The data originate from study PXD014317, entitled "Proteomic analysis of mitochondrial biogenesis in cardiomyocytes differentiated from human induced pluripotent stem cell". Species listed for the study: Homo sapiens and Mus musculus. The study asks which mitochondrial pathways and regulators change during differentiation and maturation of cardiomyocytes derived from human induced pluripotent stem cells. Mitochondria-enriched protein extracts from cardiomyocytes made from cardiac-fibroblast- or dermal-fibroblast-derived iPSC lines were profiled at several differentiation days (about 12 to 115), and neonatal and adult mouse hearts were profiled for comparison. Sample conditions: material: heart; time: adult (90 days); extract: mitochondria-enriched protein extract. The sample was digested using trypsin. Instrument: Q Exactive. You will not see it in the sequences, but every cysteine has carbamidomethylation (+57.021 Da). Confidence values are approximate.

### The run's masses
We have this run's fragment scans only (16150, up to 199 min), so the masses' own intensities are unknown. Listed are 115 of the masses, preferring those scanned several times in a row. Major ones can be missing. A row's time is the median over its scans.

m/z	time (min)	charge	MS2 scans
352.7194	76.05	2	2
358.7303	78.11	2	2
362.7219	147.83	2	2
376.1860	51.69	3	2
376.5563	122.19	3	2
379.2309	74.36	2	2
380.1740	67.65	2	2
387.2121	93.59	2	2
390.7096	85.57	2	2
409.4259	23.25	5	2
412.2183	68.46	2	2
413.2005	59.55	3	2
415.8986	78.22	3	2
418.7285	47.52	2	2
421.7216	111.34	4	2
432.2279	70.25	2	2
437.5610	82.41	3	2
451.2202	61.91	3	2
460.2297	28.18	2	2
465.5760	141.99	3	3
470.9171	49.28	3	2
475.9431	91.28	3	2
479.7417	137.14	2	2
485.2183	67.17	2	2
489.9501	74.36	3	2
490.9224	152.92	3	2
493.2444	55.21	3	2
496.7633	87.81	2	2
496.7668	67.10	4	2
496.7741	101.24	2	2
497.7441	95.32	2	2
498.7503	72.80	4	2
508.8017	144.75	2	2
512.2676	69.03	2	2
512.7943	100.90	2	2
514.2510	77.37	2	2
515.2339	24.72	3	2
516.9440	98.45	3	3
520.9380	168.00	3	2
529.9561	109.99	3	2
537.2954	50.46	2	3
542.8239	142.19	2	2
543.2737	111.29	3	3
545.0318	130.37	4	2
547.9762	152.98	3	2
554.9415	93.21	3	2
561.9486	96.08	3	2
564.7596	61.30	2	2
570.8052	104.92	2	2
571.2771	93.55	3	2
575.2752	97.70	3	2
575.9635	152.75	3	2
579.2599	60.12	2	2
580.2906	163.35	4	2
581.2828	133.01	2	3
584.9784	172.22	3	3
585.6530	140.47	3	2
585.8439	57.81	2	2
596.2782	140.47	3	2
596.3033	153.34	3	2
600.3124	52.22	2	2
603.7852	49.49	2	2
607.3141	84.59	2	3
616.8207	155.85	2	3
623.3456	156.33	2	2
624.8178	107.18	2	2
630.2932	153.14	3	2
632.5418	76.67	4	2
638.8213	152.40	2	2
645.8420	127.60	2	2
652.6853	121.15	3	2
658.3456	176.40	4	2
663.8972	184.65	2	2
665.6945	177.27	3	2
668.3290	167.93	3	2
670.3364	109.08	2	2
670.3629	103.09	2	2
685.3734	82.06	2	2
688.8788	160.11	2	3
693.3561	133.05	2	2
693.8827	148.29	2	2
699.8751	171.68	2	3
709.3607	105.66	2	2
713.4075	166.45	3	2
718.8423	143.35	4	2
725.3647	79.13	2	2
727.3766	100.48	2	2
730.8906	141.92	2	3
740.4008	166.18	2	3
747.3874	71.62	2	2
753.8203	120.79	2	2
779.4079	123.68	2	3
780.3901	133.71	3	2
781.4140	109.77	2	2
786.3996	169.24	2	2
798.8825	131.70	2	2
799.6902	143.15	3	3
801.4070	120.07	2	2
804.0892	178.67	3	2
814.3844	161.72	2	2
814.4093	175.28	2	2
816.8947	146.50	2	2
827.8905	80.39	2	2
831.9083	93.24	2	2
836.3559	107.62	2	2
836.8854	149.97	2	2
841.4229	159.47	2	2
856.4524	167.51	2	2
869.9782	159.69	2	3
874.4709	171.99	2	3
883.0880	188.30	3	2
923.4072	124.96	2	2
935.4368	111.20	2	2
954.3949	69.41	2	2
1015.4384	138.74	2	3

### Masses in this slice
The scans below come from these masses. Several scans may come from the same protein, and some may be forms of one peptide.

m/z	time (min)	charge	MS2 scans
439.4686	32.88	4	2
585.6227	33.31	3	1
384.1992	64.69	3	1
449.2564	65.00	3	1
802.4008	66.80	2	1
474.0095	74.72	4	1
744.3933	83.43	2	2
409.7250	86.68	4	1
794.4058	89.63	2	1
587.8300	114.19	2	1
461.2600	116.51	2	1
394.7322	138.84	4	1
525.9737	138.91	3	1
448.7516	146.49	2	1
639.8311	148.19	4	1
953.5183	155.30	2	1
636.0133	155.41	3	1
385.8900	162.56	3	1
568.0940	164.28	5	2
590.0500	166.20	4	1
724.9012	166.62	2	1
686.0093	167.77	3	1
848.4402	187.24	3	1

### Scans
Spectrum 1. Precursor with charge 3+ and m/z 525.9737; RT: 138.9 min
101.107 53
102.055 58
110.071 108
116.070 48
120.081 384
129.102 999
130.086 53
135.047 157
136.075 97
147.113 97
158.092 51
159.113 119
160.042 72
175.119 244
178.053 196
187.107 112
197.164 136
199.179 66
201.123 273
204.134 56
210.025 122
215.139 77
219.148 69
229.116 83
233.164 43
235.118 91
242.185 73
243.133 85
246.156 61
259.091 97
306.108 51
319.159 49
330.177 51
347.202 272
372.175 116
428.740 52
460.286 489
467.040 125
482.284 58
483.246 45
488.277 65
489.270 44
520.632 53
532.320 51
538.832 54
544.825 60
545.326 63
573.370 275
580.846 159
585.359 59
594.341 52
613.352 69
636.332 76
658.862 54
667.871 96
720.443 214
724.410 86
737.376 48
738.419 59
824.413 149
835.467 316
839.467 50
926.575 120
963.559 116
Marked peaks:
a1	101.107
immonium E	102.055
immonium F	120.081
y1-17	158.092
y1	175.119
int. LT	215.139
b2	242.185
int. IE	243.133
y2	246.156
int. EE	259.091
y3-17	330.177
y3	347.202
int. IEE	372.175
b7(2+)	428.740
y4	460.286
y8(2+)	482.284
b4-17	483.246
int. DFLL	489.270
y5	573.370
a5	585.359
y10-18(2+)	594.341
b5	613.352
y11-18(2+)	658.862
y11(2+)	667.871
y6	720.443
y12(2+)	724.410
y7	835.467
y8	963.559
Sequences that fit:
  KIEEIKDFLLTAR (0.99)
From: Large ribosomal subunit protein eL38 (Rpl38, Q9JJI8)

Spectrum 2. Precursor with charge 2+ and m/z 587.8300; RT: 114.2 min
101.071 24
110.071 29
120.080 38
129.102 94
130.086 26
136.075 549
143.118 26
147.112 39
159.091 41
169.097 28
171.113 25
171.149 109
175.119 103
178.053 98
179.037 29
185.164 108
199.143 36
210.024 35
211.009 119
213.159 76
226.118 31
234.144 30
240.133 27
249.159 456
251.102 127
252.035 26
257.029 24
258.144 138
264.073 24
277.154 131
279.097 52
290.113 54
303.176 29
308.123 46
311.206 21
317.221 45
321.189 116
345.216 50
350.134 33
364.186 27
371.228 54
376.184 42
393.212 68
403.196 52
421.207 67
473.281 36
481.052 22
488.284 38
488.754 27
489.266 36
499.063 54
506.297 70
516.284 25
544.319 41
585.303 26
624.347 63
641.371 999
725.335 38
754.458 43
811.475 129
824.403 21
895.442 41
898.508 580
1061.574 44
Marked peaks:
immonium Q	101.071
immonium Y	136.075
int. GL-28	143.118
int. PA	169.097
int. GL	171.113
y1	175.119
int. PAG	226.118
int. SGL-18	240.133
a2	249.159
int. YS	251.102
int. SGL	258.144
b2	277.154
int. YSG-18	290.113
y2	303.176
int. YSG	308.123
y6(2+)	321.189
b3	364.186
a4	393.212
b4-18	403.196
b4	421.207
y4	473.281
b5-18	516.284
y5	544.319
y6-17	624.347
y6	641.371
y7	754.458
y8	811.475
y9	898.508
y10	1061.574
Sequences that fit:
  LYSGLPAGIQR (0.98)
From: Mitochondrial brown fat uncoupling protein 1 (Ucp1, P12242)

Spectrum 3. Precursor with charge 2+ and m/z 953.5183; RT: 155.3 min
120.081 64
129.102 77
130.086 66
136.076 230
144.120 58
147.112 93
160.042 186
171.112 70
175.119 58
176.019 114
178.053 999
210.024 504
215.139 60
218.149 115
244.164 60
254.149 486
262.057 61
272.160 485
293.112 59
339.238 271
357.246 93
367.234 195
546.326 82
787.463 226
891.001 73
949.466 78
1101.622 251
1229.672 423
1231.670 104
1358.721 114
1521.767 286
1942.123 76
Marked peaks:
y1-18	129.102
y1-17	130.086
immonium Y	136.076
y1	147.112
b2	171.112
int. TI	215.139
y2	218.149
a3	244.164
b3-18	254.149
b3	272.160
int. YE	293.112
b4-18	367.234
y5	546.326
y7	787.463
y10	1101.622
y12	1229.672
y13	1358.721
Sequences that fit:
  IGTIYEGASNIQLNTIAK (0.99)
From: Short/branched chain specific acyl-CoA dehydrogenase, mitochondrial (Acadsb, Q9DBL1)

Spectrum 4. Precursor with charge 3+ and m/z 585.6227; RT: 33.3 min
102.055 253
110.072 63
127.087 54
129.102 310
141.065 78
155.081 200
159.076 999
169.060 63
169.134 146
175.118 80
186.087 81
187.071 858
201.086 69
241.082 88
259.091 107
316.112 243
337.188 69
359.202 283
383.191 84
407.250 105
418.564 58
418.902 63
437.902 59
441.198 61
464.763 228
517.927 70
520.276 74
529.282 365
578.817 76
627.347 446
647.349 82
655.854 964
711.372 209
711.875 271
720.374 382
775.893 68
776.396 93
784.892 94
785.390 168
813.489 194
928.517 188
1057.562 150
Marked peaks:
immonium E	102.055
int. GP-28	127.087
int. GP	155.081
a2	159.076
b2-18	169.060
y1	175.118
b2	187.071
int. AE	201.086
int. EE-18	241.082
int. EE	259.091
b3	316.112
y3	359.202
int. EGPV	383.191
y7(2+)	407.250
int. PVED	441.198
y8(2+)	464.763
y9-18(2+)	520.276
y9(2+)	529.282
y10(2+)	578.817
y11(2+)	627.347
y12(2+)	655.854
y13-18(2+)	711.372
y13-18(2+) M+1	711.875
y13(2+)	720.374
y14-18(2+)	775.893
y14-18(2+) M+1	776.396
y14(2+)	784.892
y14(2+) M+1	785.390
y7	813.489
y8	928.517
y9	1057.562
Sequences that fit:
  DAEEGPVEDTKPKPSR (0.99)
From: Troponin T, cardiac muscle (Tnnt2, P50752)

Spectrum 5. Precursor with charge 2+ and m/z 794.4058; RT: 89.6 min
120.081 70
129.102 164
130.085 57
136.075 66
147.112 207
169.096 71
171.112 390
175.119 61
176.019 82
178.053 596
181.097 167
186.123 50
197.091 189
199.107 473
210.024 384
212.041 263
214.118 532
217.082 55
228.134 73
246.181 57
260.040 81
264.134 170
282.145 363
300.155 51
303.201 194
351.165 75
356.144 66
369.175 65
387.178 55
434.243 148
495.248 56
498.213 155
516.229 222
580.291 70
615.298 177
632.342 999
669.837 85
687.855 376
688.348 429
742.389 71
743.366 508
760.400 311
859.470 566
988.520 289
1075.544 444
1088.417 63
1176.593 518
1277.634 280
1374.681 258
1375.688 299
Marked peaks:
y1-18	129.102
y1-17	130.085
y1	147.112
int. PT-28	171.112
int. PT-18	181.097
a2	186.123
b2-17	197.091
int. PT	199.107
b2	214.118
int. SE	217.082
int. VQ	228.134
y2	246.181
int. PTT-18	282.145
int. PTT	300.155
y3	303.201
y4	434.243
int. PTTSE	516.229
y11-17(2+)	580.291
int. PTTSEV	615.298
y6	632.342
y13(2+)	687.855
y7-18	742.389
y7-17	743.366
y7	760.400
y8	859.470
y9	988.520
y10	1075.544
y11	1176.593
y12	1277.634
y13	1374.681
y13 M+1	1375.688
Sequences that fit:
  VNPTTSEVQPTMGVK (0.99)
From: Mitochondrial brown fat uncoupling protein 1 (Ucp1, P12242)

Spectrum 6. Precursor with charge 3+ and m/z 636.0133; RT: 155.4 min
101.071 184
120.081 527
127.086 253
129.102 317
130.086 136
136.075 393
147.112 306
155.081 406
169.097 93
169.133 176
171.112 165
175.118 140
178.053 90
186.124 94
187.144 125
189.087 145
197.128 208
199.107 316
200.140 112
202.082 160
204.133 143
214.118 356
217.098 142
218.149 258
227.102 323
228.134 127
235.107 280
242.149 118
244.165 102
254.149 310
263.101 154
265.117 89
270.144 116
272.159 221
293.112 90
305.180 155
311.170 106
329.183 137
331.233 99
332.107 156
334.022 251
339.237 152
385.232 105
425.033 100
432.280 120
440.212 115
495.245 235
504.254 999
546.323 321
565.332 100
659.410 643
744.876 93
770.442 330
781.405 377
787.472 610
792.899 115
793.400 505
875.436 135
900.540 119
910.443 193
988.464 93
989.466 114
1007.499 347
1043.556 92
Same neutral mass as scan 3, in a different charge state and at about the same time. The peaks in common include that scan's b2, b3, y1, y2, y5 and y7.
Marked peaks:
immonium Q	101.071
y1-18	129.102
y1-17	130.086
immonium Y	136.075
y1	147.112
b2	171.112
y2-18	200.140
y2	218.149
a3	244.165
b3-18	254.149
b3	272.159
int. LNT-18	311.170
int. LNT	329.183
y3	331.233
y7-18(2+)	385.232
y4	432.280
y5	546.323
y6	659.410
y7-17	770.442
y7	787.472
y8	900.540
b10-18	988.464
b10-18 M+1	989.466
Sequences that fit:
  IGTIYEGASNIQLNTIAK (0.99)
From: Short/branched chain specific acyl-CoA dehydrogenase, mitochondrial (Acadsb, Q9DBL1)

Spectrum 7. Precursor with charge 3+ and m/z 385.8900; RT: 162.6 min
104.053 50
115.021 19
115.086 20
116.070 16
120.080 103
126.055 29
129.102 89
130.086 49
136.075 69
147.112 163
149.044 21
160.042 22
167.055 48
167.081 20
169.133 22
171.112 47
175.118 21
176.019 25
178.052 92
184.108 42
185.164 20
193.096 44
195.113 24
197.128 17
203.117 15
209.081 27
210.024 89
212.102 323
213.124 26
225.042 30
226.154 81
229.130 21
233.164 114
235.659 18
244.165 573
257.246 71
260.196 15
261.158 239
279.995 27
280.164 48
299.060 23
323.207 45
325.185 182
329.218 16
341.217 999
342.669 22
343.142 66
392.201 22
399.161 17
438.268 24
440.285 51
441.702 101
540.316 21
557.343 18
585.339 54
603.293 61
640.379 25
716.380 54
Marked peaks:
immonium M	104.053
immonium F	120.080
y1-18	129.102
y1-17	130.086
y1	147.112
int. VP-28	169.133
y3(2+)	171.112
int. PN-28	184.108
int. PP	195.113
int. VP	197.128
int. PN	212.102
y2-18	226.154
a2	233.164
y2	244.165
b2	261.158
y3-18	323.207
int. PNL	325.185
y3	341.217
int. MPN	343.142
b3	392.201
y4	440.285
b5	603.293
b6	716.380
Sequences that fit:
  LFMPNLVPPK (0.99)
From: Troponin T, cardiac muscle (Tnnt2, P50752)

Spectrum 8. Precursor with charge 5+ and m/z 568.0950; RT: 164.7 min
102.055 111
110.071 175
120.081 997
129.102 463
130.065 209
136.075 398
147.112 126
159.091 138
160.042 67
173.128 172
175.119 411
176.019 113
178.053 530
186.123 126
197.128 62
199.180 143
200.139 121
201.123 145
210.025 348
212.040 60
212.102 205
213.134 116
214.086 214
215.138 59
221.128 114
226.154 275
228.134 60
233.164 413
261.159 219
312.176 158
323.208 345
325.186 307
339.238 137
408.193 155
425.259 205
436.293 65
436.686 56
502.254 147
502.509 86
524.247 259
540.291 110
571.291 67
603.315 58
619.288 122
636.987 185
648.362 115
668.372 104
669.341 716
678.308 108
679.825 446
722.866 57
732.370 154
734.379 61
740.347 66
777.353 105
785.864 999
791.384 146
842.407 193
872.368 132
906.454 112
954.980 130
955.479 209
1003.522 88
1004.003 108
Marked peaks:
immonium E	102.055
immonium H	110.071
immonium F	120.081
y1	175.119
int. VP	197.128
int. NL-28	200.139
int. PN	212.102
y3(2+)	213.134
int. PK	226.154
int. NL	228.134
a2	233.164
b2	261.159
y2	312.176
int. PPK	323.208
int. PNL	325.186
int. PKI	339.238
b3	408.193
y3	425.259
int. PPKI	436.293
y13(3+)	524.247
y4	540.291
b5	619.288
y16(3+)	636.987
b6-64	668.372
y17(3+)	669.341
y11(2+)	679.825
b6	732.370
y13-17(2+)	777.353
y13(2+)	785.864
y14(2+)	842.407
y15(2+)	906.454
y16(2+)	954.980
y16(2+) M+1	955.479
Sequences that fit:
  LFM[Oxidation]PNLVPPKIPDGERVDFDDIHR (0.99)
From: Troponin T, cardiac muscle (Tnnt2, P50752)

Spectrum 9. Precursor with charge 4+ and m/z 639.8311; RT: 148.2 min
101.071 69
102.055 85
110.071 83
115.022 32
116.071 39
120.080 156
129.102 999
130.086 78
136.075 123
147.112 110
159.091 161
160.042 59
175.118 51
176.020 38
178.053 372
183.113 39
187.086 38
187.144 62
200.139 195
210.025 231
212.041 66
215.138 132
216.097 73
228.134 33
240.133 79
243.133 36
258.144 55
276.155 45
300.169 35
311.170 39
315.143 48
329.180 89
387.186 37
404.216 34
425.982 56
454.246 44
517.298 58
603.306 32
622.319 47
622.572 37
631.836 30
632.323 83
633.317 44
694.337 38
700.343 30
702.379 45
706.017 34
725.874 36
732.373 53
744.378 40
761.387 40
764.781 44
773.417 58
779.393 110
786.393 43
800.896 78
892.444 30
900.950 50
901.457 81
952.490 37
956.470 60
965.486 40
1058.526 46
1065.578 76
Marked peaks:
immonium Q	101.071
immonium E	102.055
immonium H	110.071
immonium F	120.080
y1-18	129.102
y1-17	130.086
y1	147.112
immonium W	159.091
b2-17	183.113
b2	200.139
y2-18	258.144
y2	276.155
b3-18	311.170
b3	329.180
y3-17	387.186
y3	404.216
y7(2+)	454.246
y4	517.298
y5	632.323
y12(2+)	732.373
y6-18	761.387
y6	779.393
y19(3+)	786.393
y13(2+)	800.896
y15-17(2+)	892.444
y15(2+)	900.950
y15(2+) M+1	901.457
y16-17(2+)	956.470
Sequences that fit:
  AKELWQSIHNLEAEKFDLQEK (0.99)
From: Troponin T, cardiac muscle (Tnnt2, P50752)

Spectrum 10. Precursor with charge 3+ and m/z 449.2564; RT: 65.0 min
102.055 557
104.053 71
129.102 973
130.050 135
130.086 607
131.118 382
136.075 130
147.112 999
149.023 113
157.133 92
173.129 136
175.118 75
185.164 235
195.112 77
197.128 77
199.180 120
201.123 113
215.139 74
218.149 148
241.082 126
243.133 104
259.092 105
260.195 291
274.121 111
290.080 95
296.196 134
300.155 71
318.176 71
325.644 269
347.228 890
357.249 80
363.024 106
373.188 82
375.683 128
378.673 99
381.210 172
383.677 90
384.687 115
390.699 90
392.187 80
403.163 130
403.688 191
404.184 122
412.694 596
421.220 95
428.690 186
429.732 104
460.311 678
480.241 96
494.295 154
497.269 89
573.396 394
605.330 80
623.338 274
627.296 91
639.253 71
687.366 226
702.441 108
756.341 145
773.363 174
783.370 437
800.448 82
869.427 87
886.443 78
Marked peaks:
immonium E	102.055
b2(2+)	129.102
y1-17	130.086
y1	147.112
int. IS-28	173.129
int. IS	201.123
int. EL-28	215.139
int. EE-18	241.082
int. EL	243.133
int. EE	259.092
y2	260.195
y3	347.228
b6-17(2+)	378.673
y4	460.311
b4-18	497.269
y5	573.396
b5-17	627.296
y6	702.441
b6-17	756.341
b6	773.363
b7-17	869.427
b7	886.443
Sequences that fit:
  KKEEEELISLK (0.99)
From: Troponin T, cardiac muscle (Tnnt2, P50752)

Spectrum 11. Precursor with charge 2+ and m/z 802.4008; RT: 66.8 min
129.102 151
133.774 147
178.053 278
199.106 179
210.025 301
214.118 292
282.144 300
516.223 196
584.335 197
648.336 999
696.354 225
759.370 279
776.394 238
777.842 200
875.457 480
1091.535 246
Against scan 5, the neutral mass is about 15.99 Da heavier. Recurring here: that scan's b2. Moved by the same mass: that scan's y6 to 648.336, y7 to 776.394, y8 to 875.457, y10 to 1091.535.
Marked peaks:
y1-18	129.102
int. PT	199.106
b2	214.118
y6-64	584.335
y6	648.336
y7-17	759.370
y7	776.394
y8	875.457
y10	1091.535
Sequences that fit:
  VNPTTSEVQPTM[Oxidation]GVK (0.90)
From: Mitochondrial brown fat uncoupling protein 1 (Ucp1, P12242)

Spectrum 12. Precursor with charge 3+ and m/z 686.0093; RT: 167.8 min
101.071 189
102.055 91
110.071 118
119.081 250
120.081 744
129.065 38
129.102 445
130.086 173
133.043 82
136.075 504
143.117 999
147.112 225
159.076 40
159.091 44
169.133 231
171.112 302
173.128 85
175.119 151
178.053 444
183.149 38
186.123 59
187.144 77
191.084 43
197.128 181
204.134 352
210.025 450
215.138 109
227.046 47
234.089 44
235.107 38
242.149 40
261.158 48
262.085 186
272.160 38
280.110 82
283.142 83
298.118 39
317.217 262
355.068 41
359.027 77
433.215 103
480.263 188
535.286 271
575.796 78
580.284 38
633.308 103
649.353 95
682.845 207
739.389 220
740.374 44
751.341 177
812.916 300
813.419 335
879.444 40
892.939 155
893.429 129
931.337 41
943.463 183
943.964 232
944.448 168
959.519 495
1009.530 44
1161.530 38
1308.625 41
Marked peaks:
immonium Q	101.071
immonium E	102.055
immonium F	120.081
y1-18	129.102
y1-17	130.086
immonium C(cam)	133.043
a2	143.117
y1	147.112
b2	171.112
y2-18	186.123
y2	204.134
b3	272.160
y3	317.217
y10(2+)	575.796
b10-18(2+)	580.284
y11(2+)	633.308
y12(2+)	682.845
y13(2+)	739.389
y14(2+)	812.916
y14(2+) M+1	813.419
y8	879.444
y15(2+)	892.939
y16(2+)	943.463
y16(2+) M+1	943.964
Sequences that fit:
  GITCFLVDRDTEGFQIGK (0.99)
From: Short/branched chain specific acyl-CoA dehydrogenase, mitochondrial (Acadsb, Q9DBL1)

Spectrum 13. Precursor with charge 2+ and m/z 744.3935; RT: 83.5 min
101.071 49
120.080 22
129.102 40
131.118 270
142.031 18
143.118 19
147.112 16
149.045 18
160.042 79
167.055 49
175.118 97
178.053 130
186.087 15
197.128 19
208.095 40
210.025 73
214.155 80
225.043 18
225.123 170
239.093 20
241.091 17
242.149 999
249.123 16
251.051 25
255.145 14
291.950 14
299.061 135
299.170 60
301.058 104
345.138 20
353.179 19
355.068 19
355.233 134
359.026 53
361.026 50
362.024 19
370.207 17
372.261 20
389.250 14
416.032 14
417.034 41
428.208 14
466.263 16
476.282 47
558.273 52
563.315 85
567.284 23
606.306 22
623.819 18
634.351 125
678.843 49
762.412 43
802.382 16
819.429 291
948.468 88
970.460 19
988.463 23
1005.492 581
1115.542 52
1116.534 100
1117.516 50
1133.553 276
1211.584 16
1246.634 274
Marked peaks:
immonium Q	101.071
y1	175.118
int. QG	186.087
a2	214.155
b2-17	225.123
b2	242.149
int. IQG	299.170
b3	355.233
int. QIQ	370.207
y3	389.250
b4-17	466.263
y4	476.282
y11-18(2+)	558.273
y5	563.315
y11(2+)	567.284
y12(2+)	623.819
y6	634.351
y13-18(2+)	678.843
y7	762.412
y8	819.429
y9	948.468
y10-17	988.463
y10	1005.492
y11-18	1115.542
y11-17	1116.534
y11	1133.553
y12	1246.634
Sequences that fit:
  LQIQGEGQASSTIR (0.99)
From: Mitochondrial brown fat uncoupling protein 1 (Ucp1, P12242)

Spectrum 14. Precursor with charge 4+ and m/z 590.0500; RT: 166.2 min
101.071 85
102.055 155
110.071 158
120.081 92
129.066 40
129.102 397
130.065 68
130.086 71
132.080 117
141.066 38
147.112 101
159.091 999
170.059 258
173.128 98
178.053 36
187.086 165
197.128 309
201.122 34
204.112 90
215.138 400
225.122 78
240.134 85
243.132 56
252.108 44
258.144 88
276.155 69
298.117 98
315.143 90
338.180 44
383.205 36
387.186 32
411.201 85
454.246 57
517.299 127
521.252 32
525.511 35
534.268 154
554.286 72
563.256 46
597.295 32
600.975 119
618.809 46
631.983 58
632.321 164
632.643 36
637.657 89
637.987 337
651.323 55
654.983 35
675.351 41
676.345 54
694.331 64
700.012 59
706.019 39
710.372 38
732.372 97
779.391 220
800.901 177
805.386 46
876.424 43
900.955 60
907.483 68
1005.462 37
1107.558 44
Compared with scan 9, the neutral mass is about 199.12 Da lighter. The peaks in common include scan 9's y2, y4, y5, y6, y7(2+), y12(2+), y13(2+) and y15(2+).
Marked peaks:
immonium Q	101.071
a1	102.055
immonium H	110.071
immonium F	120.081
y1-18	129.102
y1-17	130.086
y1	147.112
immonium W	159.091
int. SI-28	173.128
int. SI	201.122
a2	215.138
b2-18	225.122
b2	243.132
int. HN	252.108
y2-18	258.144
y2	276.155
int. WQ	315.143
int. SIH	338.180
y3-17	387.186
b3-18	411.201
y7(2+)	454.246
y4	517.299
y13(3+)	534.268
y9(2+)	554.286
y15(3+)	600.975
y10(2+)	618.809
y5	632.321
y11(2+)	675.351
y12(2+)	732.372
y6	779.391
y13(2+)	800.901
b7-18	876.424
y15(2+)	900.955
y7	907.483
y9	1107.558
Sequences that fit:
  ELWQSIHNLEAEKFDLQEK (0.99)
From: Troponin T, cardiac muscle (Tnnt2, P50752)

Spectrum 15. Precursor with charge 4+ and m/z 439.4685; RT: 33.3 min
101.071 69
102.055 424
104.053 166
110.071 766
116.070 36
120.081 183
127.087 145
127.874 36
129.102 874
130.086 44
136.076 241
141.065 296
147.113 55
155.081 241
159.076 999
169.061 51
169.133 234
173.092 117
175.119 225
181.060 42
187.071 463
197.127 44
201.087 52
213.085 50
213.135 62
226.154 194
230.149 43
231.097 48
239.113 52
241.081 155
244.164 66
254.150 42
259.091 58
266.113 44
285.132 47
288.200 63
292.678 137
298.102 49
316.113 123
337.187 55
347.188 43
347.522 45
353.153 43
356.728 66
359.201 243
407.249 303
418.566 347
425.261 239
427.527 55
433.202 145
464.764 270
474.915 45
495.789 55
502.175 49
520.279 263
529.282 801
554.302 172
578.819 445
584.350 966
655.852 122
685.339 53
Same neutral mass as scan 4, at another charge and at about the same time. Recurring here: that scan's b3, y1, y3, y7(2+), y8(2+), y9(2+), y10(2+) and y12(2+).
Marked peaks:
immonium E	102.055
int. GP-28	127.087
int. GP	155.081
a2	159.076
b2-18	169.061
int. PV-28	169.133
int. AE-28	173.092
y1	175.119
b2	187.071
int. PV	197.127
int. AE	201.087
int. KP	226.154
int. TK	230.149
int. EE-28	231.097
int. EE-18	241.081
int. GPV	254.150
int. EE	259.091
y5(2+)	292.678
b3-18	298.102
b3	316.113
y6(2+)	356.728
y3	359.201
y7(2+)	407.249
y11(3+)	418.566
y8(2+)	464.764
b5	502.175
y9-18(2+)	520.279
y9(2+)	529.282
y10(2+)	578.819
y5	584.350
y12(2+)	655.852
Sequences that fit:
  DAEEGPVEDTKPKPSR (0.99)
From: Troponin T, cardiac muscle (Tnnt2, P50752)
Likely co-fragmented peptide: HTNYNMEHIR, 3+, precursor 438.87. Ions: b2 239.113, y2 288.200, b3 353.153, y3 425.261, y4 554.302, y5 685.339

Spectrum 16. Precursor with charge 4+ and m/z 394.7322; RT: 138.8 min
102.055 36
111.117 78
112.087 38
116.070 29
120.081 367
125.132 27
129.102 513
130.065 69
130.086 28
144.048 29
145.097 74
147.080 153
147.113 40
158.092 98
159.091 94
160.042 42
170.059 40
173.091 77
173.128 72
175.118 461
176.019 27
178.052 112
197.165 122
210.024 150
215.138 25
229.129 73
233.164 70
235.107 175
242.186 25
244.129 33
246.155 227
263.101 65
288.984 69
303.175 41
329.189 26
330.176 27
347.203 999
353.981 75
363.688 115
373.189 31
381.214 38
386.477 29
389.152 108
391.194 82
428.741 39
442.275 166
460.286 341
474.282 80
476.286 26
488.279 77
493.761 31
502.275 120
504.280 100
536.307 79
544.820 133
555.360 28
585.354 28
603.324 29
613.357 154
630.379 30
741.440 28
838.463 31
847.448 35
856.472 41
The same neutral mass as scan 1, at another charge and at about the same time. Recurring here: that scan's b2, b5, b7(2+), y1, y2, y3 and y4.
Marked peaks:
immonium E	102.055
immonium R-17	112.087
immonium F	120.081
int. TA-28	145.097
y1-17	158.092
int. TA	173.091
y1	175.118
int. LT	215.138
y2-17	229.129
int. DF-28	235.107
b2	242.186
int. KD	244.129
y2	246.155
int. DF	263.101
y3-18	329.189
y3-17	330.176
y3	347.203
int. KDF	391.194
b7(2+)	428.741
y4-18	442.275
y4	460.286
b8-17(2+)	493.761
b8(2+)	502.275
int. IKDF	504.280
y5-18	555.360
a5	585.354
b5	613.357
b7-18	838.463
b7	856.472
Sequences that fit:
  KIEEIKDFLLTAR (0.99)
From: Large ribosomal subunit protein eL38 (Rpl38, Q9JJI8)

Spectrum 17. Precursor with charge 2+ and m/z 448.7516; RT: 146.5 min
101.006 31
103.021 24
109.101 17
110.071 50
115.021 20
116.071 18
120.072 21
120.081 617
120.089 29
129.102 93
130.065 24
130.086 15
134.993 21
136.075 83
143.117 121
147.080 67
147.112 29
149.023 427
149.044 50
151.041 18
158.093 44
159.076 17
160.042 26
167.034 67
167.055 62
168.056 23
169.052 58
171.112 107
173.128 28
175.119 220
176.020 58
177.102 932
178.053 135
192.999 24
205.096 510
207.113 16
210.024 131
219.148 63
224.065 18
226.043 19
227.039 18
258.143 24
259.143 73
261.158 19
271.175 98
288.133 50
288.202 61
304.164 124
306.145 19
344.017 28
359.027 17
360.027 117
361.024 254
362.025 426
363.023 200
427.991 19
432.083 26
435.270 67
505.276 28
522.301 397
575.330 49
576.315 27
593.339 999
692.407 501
Marked peaks:
immonium F	120.081
int. VA-28	143.117
y1-17	158.093
int. AS	159.076
int. VA	171.112
y1	175.119
a2	177.102
b2	205.096
int. VAS	258.143
int. FL	261.158
y2-17	271.175
int. ASF-18	288.133
y2	288.202
b3	304.164
int. ASF	306.145
y3	435.270
y4-17	505.276
y4	522.301
y5-18	575.330
y5-17	576.315
y5	593.339
y6	692.407
Sequences that fit:
  GFVASFLR (0.99)
From: Mitochondrial brown fat uncoupling protein 1 (Ucp1, P12242)

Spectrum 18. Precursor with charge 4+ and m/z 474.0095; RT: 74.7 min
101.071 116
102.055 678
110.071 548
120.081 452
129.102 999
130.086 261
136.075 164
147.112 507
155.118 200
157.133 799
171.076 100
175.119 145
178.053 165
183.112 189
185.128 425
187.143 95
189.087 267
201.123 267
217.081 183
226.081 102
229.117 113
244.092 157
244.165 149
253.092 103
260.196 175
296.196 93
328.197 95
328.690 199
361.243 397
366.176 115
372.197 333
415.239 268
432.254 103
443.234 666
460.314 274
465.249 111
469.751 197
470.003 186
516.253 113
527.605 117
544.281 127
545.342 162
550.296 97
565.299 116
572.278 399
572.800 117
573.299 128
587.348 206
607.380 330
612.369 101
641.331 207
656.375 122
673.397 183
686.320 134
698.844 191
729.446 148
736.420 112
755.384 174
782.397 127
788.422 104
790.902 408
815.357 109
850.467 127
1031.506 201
Marked peaks:
immonium Q	101.071
immonium E	102.055
immonium H	110.071
y1-18	129.102
y1-17	130.086
y1	147.112
b2-17	183.112
b3-17	296.196
y5-18(2+)	328.197
y5-17(2+)	328.690
int. IDH	366.176
y3	432.254
p-17(4+)	469.751
p-17(4+) M+1	470.003
y8(2+)	516.253
y13(3+)	527.605
y4	545.342
y14(3+)	565.299
y9(2+)	572.800
y9(2+) M+1	573.299
b6	612.369
y10(2+)	641.331
y5-17	656.375
y5	673.397
y11(2+)	698.844
y12(2+)	755.384
y13-17(2+)	782.397
y6	788.422
y13(2+)	790.902
y8	1031.506
Sequences that fit:
  KALAIDHLNEDQLREK (0.99)
From: Troponin T, cardiac muscle (Tnnt2, P50752)

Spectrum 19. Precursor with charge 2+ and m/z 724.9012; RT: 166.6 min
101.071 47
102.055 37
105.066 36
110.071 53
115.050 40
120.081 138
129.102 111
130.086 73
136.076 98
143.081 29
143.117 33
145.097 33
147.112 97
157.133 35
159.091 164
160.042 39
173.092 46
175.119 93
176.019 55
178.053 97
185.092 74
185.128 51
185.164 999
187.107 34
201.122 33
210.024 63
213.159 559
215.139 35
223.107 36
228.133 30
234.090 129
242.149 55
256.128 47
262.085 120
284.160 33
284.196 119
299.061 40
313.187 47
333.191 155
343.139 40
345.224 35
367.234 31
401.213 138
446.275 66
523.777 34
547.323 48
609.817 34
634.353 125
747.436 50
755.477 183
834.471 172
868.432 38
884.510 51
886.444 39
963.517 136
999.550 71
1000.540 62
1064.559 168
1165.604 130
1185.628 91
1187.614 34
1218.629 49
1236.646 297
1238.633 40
Marked peaks:
immonium E	102.055
y1-18	129.102
y1-17	130.086
int. AT-28	145.097
y1	147.112
int. IA-28	157.133
immonium W	159.091
int. AT	173.092
int. IA	185.128
a2	185.164
int. SL	201.122
b2	213.159
int. TL	215.139
b3	284.196
y2	333.191
b4-18	367.234
y3	446.275
y9-18(2+)	523.777
y4	547.323
y11-18(2+)	609.817
y5	634.353
y6	747.436
y7	834.471
y8	963.517
y9	1064.559
y10	1165.604
y11-18	1218.629
y11	1236.646
Sequences that fit:
  VIATTESLSTLWK (0.99)
From: Mitochondrial brown fat uncoupling protein 1 (Ucp1, P12242)

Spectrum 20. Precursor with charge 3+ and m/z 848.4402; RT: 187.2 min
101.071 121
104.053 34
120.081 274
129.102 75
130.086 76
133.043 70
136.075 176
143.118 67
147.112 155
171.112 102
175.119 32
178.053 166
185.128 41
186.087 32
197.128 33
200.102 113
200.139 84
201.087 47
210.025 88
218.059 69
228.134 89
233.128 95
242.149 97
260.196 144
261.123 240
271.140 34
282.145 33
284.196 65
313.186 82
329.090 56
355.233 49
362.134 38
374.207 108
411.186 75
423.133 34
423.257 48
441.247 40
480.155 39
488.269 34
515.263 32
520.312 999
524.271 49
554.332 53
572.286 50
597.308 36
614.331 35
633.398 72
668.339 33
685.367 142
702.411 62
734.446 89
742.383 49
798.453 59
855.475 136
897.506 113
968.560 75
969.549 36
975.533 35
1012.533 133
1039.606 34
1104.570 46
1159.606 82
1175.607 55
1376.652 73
Marked peaks:
immonium Q	101.071
immonium M	104.053
immonium F	120.081
y1-18	129.102
y1-17	130.086
immonium C(cam)	133.043
immonium Y	136.075
a2	143.118
y1	147.112
b2	171.112
int. IA	185.128
int. QG	186.087
int. AQ	200.102
int. GC	218.059
int. PY-28	233.128
int. GIA	242.149
y2	260.196
int. PY	261.123
int. AAQ	271.140
b3	284.196
int. LAQ	313.186
b4	355.233
int. IPY	374.207
int. CFD	423.133
y3	423.257
int. GCFD	480.155
y4	520.312
b6	554.332
y5	633.398
b7-17	668.339
b7	685.367
y6	734.446
b8	798.453
b9	855.475
y7	897.506
b10	968.560
y8	1012.533
y9	1159.606
y11	1376.652
Sequences that fit:
  IGIAAQMLGLAQGCFDYTIPYIK (0.99)
From: Short/branched chain specific acyl-CoA dehydrogenase, mitochondrial (Acadsb, Q9DBL1)

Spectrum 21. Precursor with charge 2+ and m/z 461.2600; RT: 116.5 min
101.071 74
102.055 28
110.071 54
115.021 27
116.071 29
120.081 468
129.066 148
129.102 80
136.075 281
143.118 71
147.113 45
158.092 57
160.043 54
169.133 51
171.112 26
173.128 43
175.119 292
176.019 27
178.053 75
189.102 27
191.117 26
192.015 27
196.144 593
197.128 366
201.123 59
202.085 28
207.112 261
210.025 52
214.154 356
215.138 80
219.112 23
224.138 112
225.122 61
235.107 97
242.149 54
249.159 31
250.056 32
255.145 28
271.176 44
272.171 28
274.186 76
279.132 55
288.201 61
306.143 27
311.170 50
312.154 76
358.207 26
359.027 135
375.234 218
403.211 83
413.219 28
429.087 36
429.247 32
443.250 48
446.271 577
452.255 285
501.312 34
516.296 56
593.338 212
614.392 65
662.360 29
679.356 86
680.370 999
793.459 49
Marked peaks:
a1	101.071
immonium F	120.081
y1-17	158.092
int. IS-28	173.128
y1	175.119
int. FA-28	191.117
int. IS	201.123
int. SF-28	207.112
a2	214.154
int. FA	219.112
b2-18	224.138
b2-17	225.122
int. SF	235.107
b2	242.149
y2-17	271.176
y2	288.201
int. SFA	306.143
b3-18	311.170
b3-17	312.154
y3-17	358.207
y3	375.234
y4-17	429.247
y4	446.271
p-18(2+)	452.255
y5	593.338
y6-18	662.360
y6	680.370
y7	793.459
Sequences that fit:
  QISFASLR (0.99)
From: Mitochondrial brown fat uncoupling protein 1 (Ucp1, P12242)

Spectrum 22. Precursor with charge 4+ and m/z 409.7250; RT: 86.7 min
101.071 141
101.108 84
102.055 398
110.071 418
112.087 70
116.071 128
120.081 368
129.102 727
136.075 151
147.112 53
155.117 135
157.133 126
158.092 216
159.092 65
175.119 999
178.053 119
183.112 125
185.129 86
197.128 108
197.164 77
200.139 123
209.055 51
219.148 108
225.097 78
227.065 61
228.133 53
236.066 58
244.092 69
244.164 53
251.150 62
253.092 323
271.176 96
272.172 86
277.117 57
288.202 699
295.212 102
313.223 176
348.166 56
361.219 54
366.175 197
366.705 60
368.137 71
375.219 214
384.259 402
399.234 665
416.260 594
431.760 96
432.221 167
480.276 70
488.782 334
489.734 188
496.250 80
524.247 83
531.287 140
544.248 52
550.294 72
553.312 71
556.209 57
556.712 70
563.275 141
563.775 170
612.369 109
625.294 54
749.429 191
Against scan 18, this peptide measures about 257.14 Da lighter. Shared peaks include scan 18's b6. Shifted by that mass: that scan's y3 to 175.119 (y1 here), y4 to 288.202 (y2 here), y5 to 416.260 (y3 here), y6 to 531.287 (y4 here).
Marked peaks:
immonium Q	101.071
a1	101.108
immonium E	102.055
immonium H	110.071
immonium R-17	112.087
int. AL-28	157.133
y1-17	158.092
y1	175.119
b2-17	183.112
int. AL	185.129
b2	200.139
int. DH-28	225.097
int. LN	228.133
int. NE	244.092
int. HL	251.150
int. DH	253.092
y2-17	271.176
y2	288.202
b3-18	295.212
b3	313.223
int. IDH	366.175
b7-17(2+)	366.705
b7(2+)	375.219
b4	384.259
y3-17	399.234
y3	416.260
b8(2+)	431.760
b9(2+)	488.782
y4	531.287
b6	612.369
b7	749.429
Sequences that fit:
  KALAIDHLNEDQLR (0.99)
From: Troponin T, cardiac muscle (Tnnt2, P50752)

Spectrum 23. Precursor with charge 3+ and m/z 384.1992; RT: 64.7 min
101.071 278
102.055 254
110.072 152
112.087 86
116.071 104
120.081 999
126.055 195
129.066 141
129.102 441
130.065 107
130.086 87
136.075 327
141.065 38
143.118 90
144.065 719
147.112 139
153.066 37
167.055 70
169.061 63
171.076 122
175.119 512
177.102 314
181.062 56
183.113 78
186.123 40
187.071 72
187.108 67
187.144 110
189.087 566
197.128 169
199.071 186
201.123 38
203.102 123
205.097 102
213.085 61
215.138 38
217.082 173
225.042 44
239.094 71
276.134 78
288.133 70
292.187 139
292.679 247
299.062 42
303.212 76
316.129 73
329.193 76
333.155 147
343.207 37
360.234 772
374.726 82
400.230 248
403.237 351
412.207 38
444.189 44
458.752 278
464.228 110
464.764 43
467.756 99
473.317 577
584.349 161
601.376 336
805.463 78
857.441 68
Marked peaks:
immonium Q	101.071
immonium E	102.055
immonium R-17	112.087
immonium F	120.081
int. EG-18	169.061
y1	175.119
int. GF-28	177.102
int. GK	186.123
int. EG	187.071
a2	189.087
b2-18	199.071
int. GF	205.097
b2	217.082
int. FQ	276.134
y5-17(2+)	292.679
y2	303.212
int. GFQ	333.155
y3-17	343.207
y3	360.234
y6(2+)	374.726
y7(2+)	403.237
y8-18(2+)	458.752
y8(2+)	467.756
y4	473.317
y5-17	584.349
y5	601.376
y7	805.463
Sequences that fit:
  DTEGFQIGKR (0.99)
From: Short/branched chain specific acyl-CoA dehydrogenase, mitochondrial (Acadsb, Q9DBL1)

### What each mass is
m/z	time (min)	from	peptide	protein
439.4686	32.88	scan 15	DAEEGPVEDTKPKPSR	Tnnt2
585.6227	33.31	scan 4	DAEEGPVEDTKPKPSR	Tnnt2
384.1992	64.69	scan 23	DTEGFQIGKR	Acadsb
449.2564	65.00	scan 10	KKEEEELISLK	Tnnt2
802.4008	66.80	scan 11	VNPTTSEVQPTM[Oxidation]GVK	Ucp1
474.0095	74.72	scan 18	KALAIDHLNEDQLREK	Tnnt2
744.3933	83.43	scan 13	LQIQGEGQASSTIR	Ucp1
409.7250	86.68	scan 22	KALAIDHLNEDQLR	Tnnt2
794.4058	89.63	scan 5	VNPTTSEVQPTMGVK	Ucp1
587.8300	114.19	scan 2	LYSGLPAGIQR	Ucp1
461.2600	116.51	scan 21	QISFASLR	Ucp1
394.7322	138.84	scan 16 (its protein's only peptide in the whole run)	KIEEIKDFLLTAR	Rpl38 (rests on one peptide)
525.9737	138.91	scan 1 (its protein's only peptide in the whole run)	KIEEIKDFLLTAR	Rpl38 (rests on one peptide)
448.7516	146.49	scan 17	GFVASFLR	Ucp1
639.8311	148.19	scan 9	AKELWQSIHNLEAEKFDLQEK	Tnnt2
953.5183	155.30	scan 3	IGTIYEGASNIQLNTIAK	Acadsb
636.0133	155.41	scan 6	IGTIYEGASNIQLNTIAK	Acadsb
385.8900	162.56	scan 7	LFMPNLVPPK	Tnnt2
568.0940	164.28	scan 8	LFM[Oxidation]PNLVPPKIPDGERVDFDDIHR	Tnnt2
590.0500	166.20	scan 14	ELWQSIHNLEAEKFDLQEK	Tnnt2
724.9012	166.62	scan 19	VIATTESLSTLWK	Ucp1
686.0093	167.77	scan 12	GITCFLVDRDTEGFQIGK	Acadsb
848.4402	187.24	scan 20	IGIAAQMLGLAQGCFDYTIPYIK	Acadsb

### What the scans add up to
- Scans 2, 5, 11, 13, 17, 19 and 21: 6 peptides of Mitochondrial brown fat uncoupling protein 1 (Ucp1, P12242). These scans cover residues 2-16, 41-54, 74-92, 163-175 and 270-277 of its 307 residues.
- Scans 3, 6, 12, 20 and 23: 4 peptides of Short/branched chain specific acyl-CoA dehydrogenase, mitochondrial (Acadsb, Q9DBL1). These scans cover residues 231-249, 295-317 and 409-426 of its 432 residues.
- Scans 4, 7, 8, 9, 10, 14, 15, 18 and 22: 8 peptides of Troponin T, cardiac muscle (Tnnt2, P50752). These scans cover residues 66-105, 127-137 and 230-266 of its 301 residues.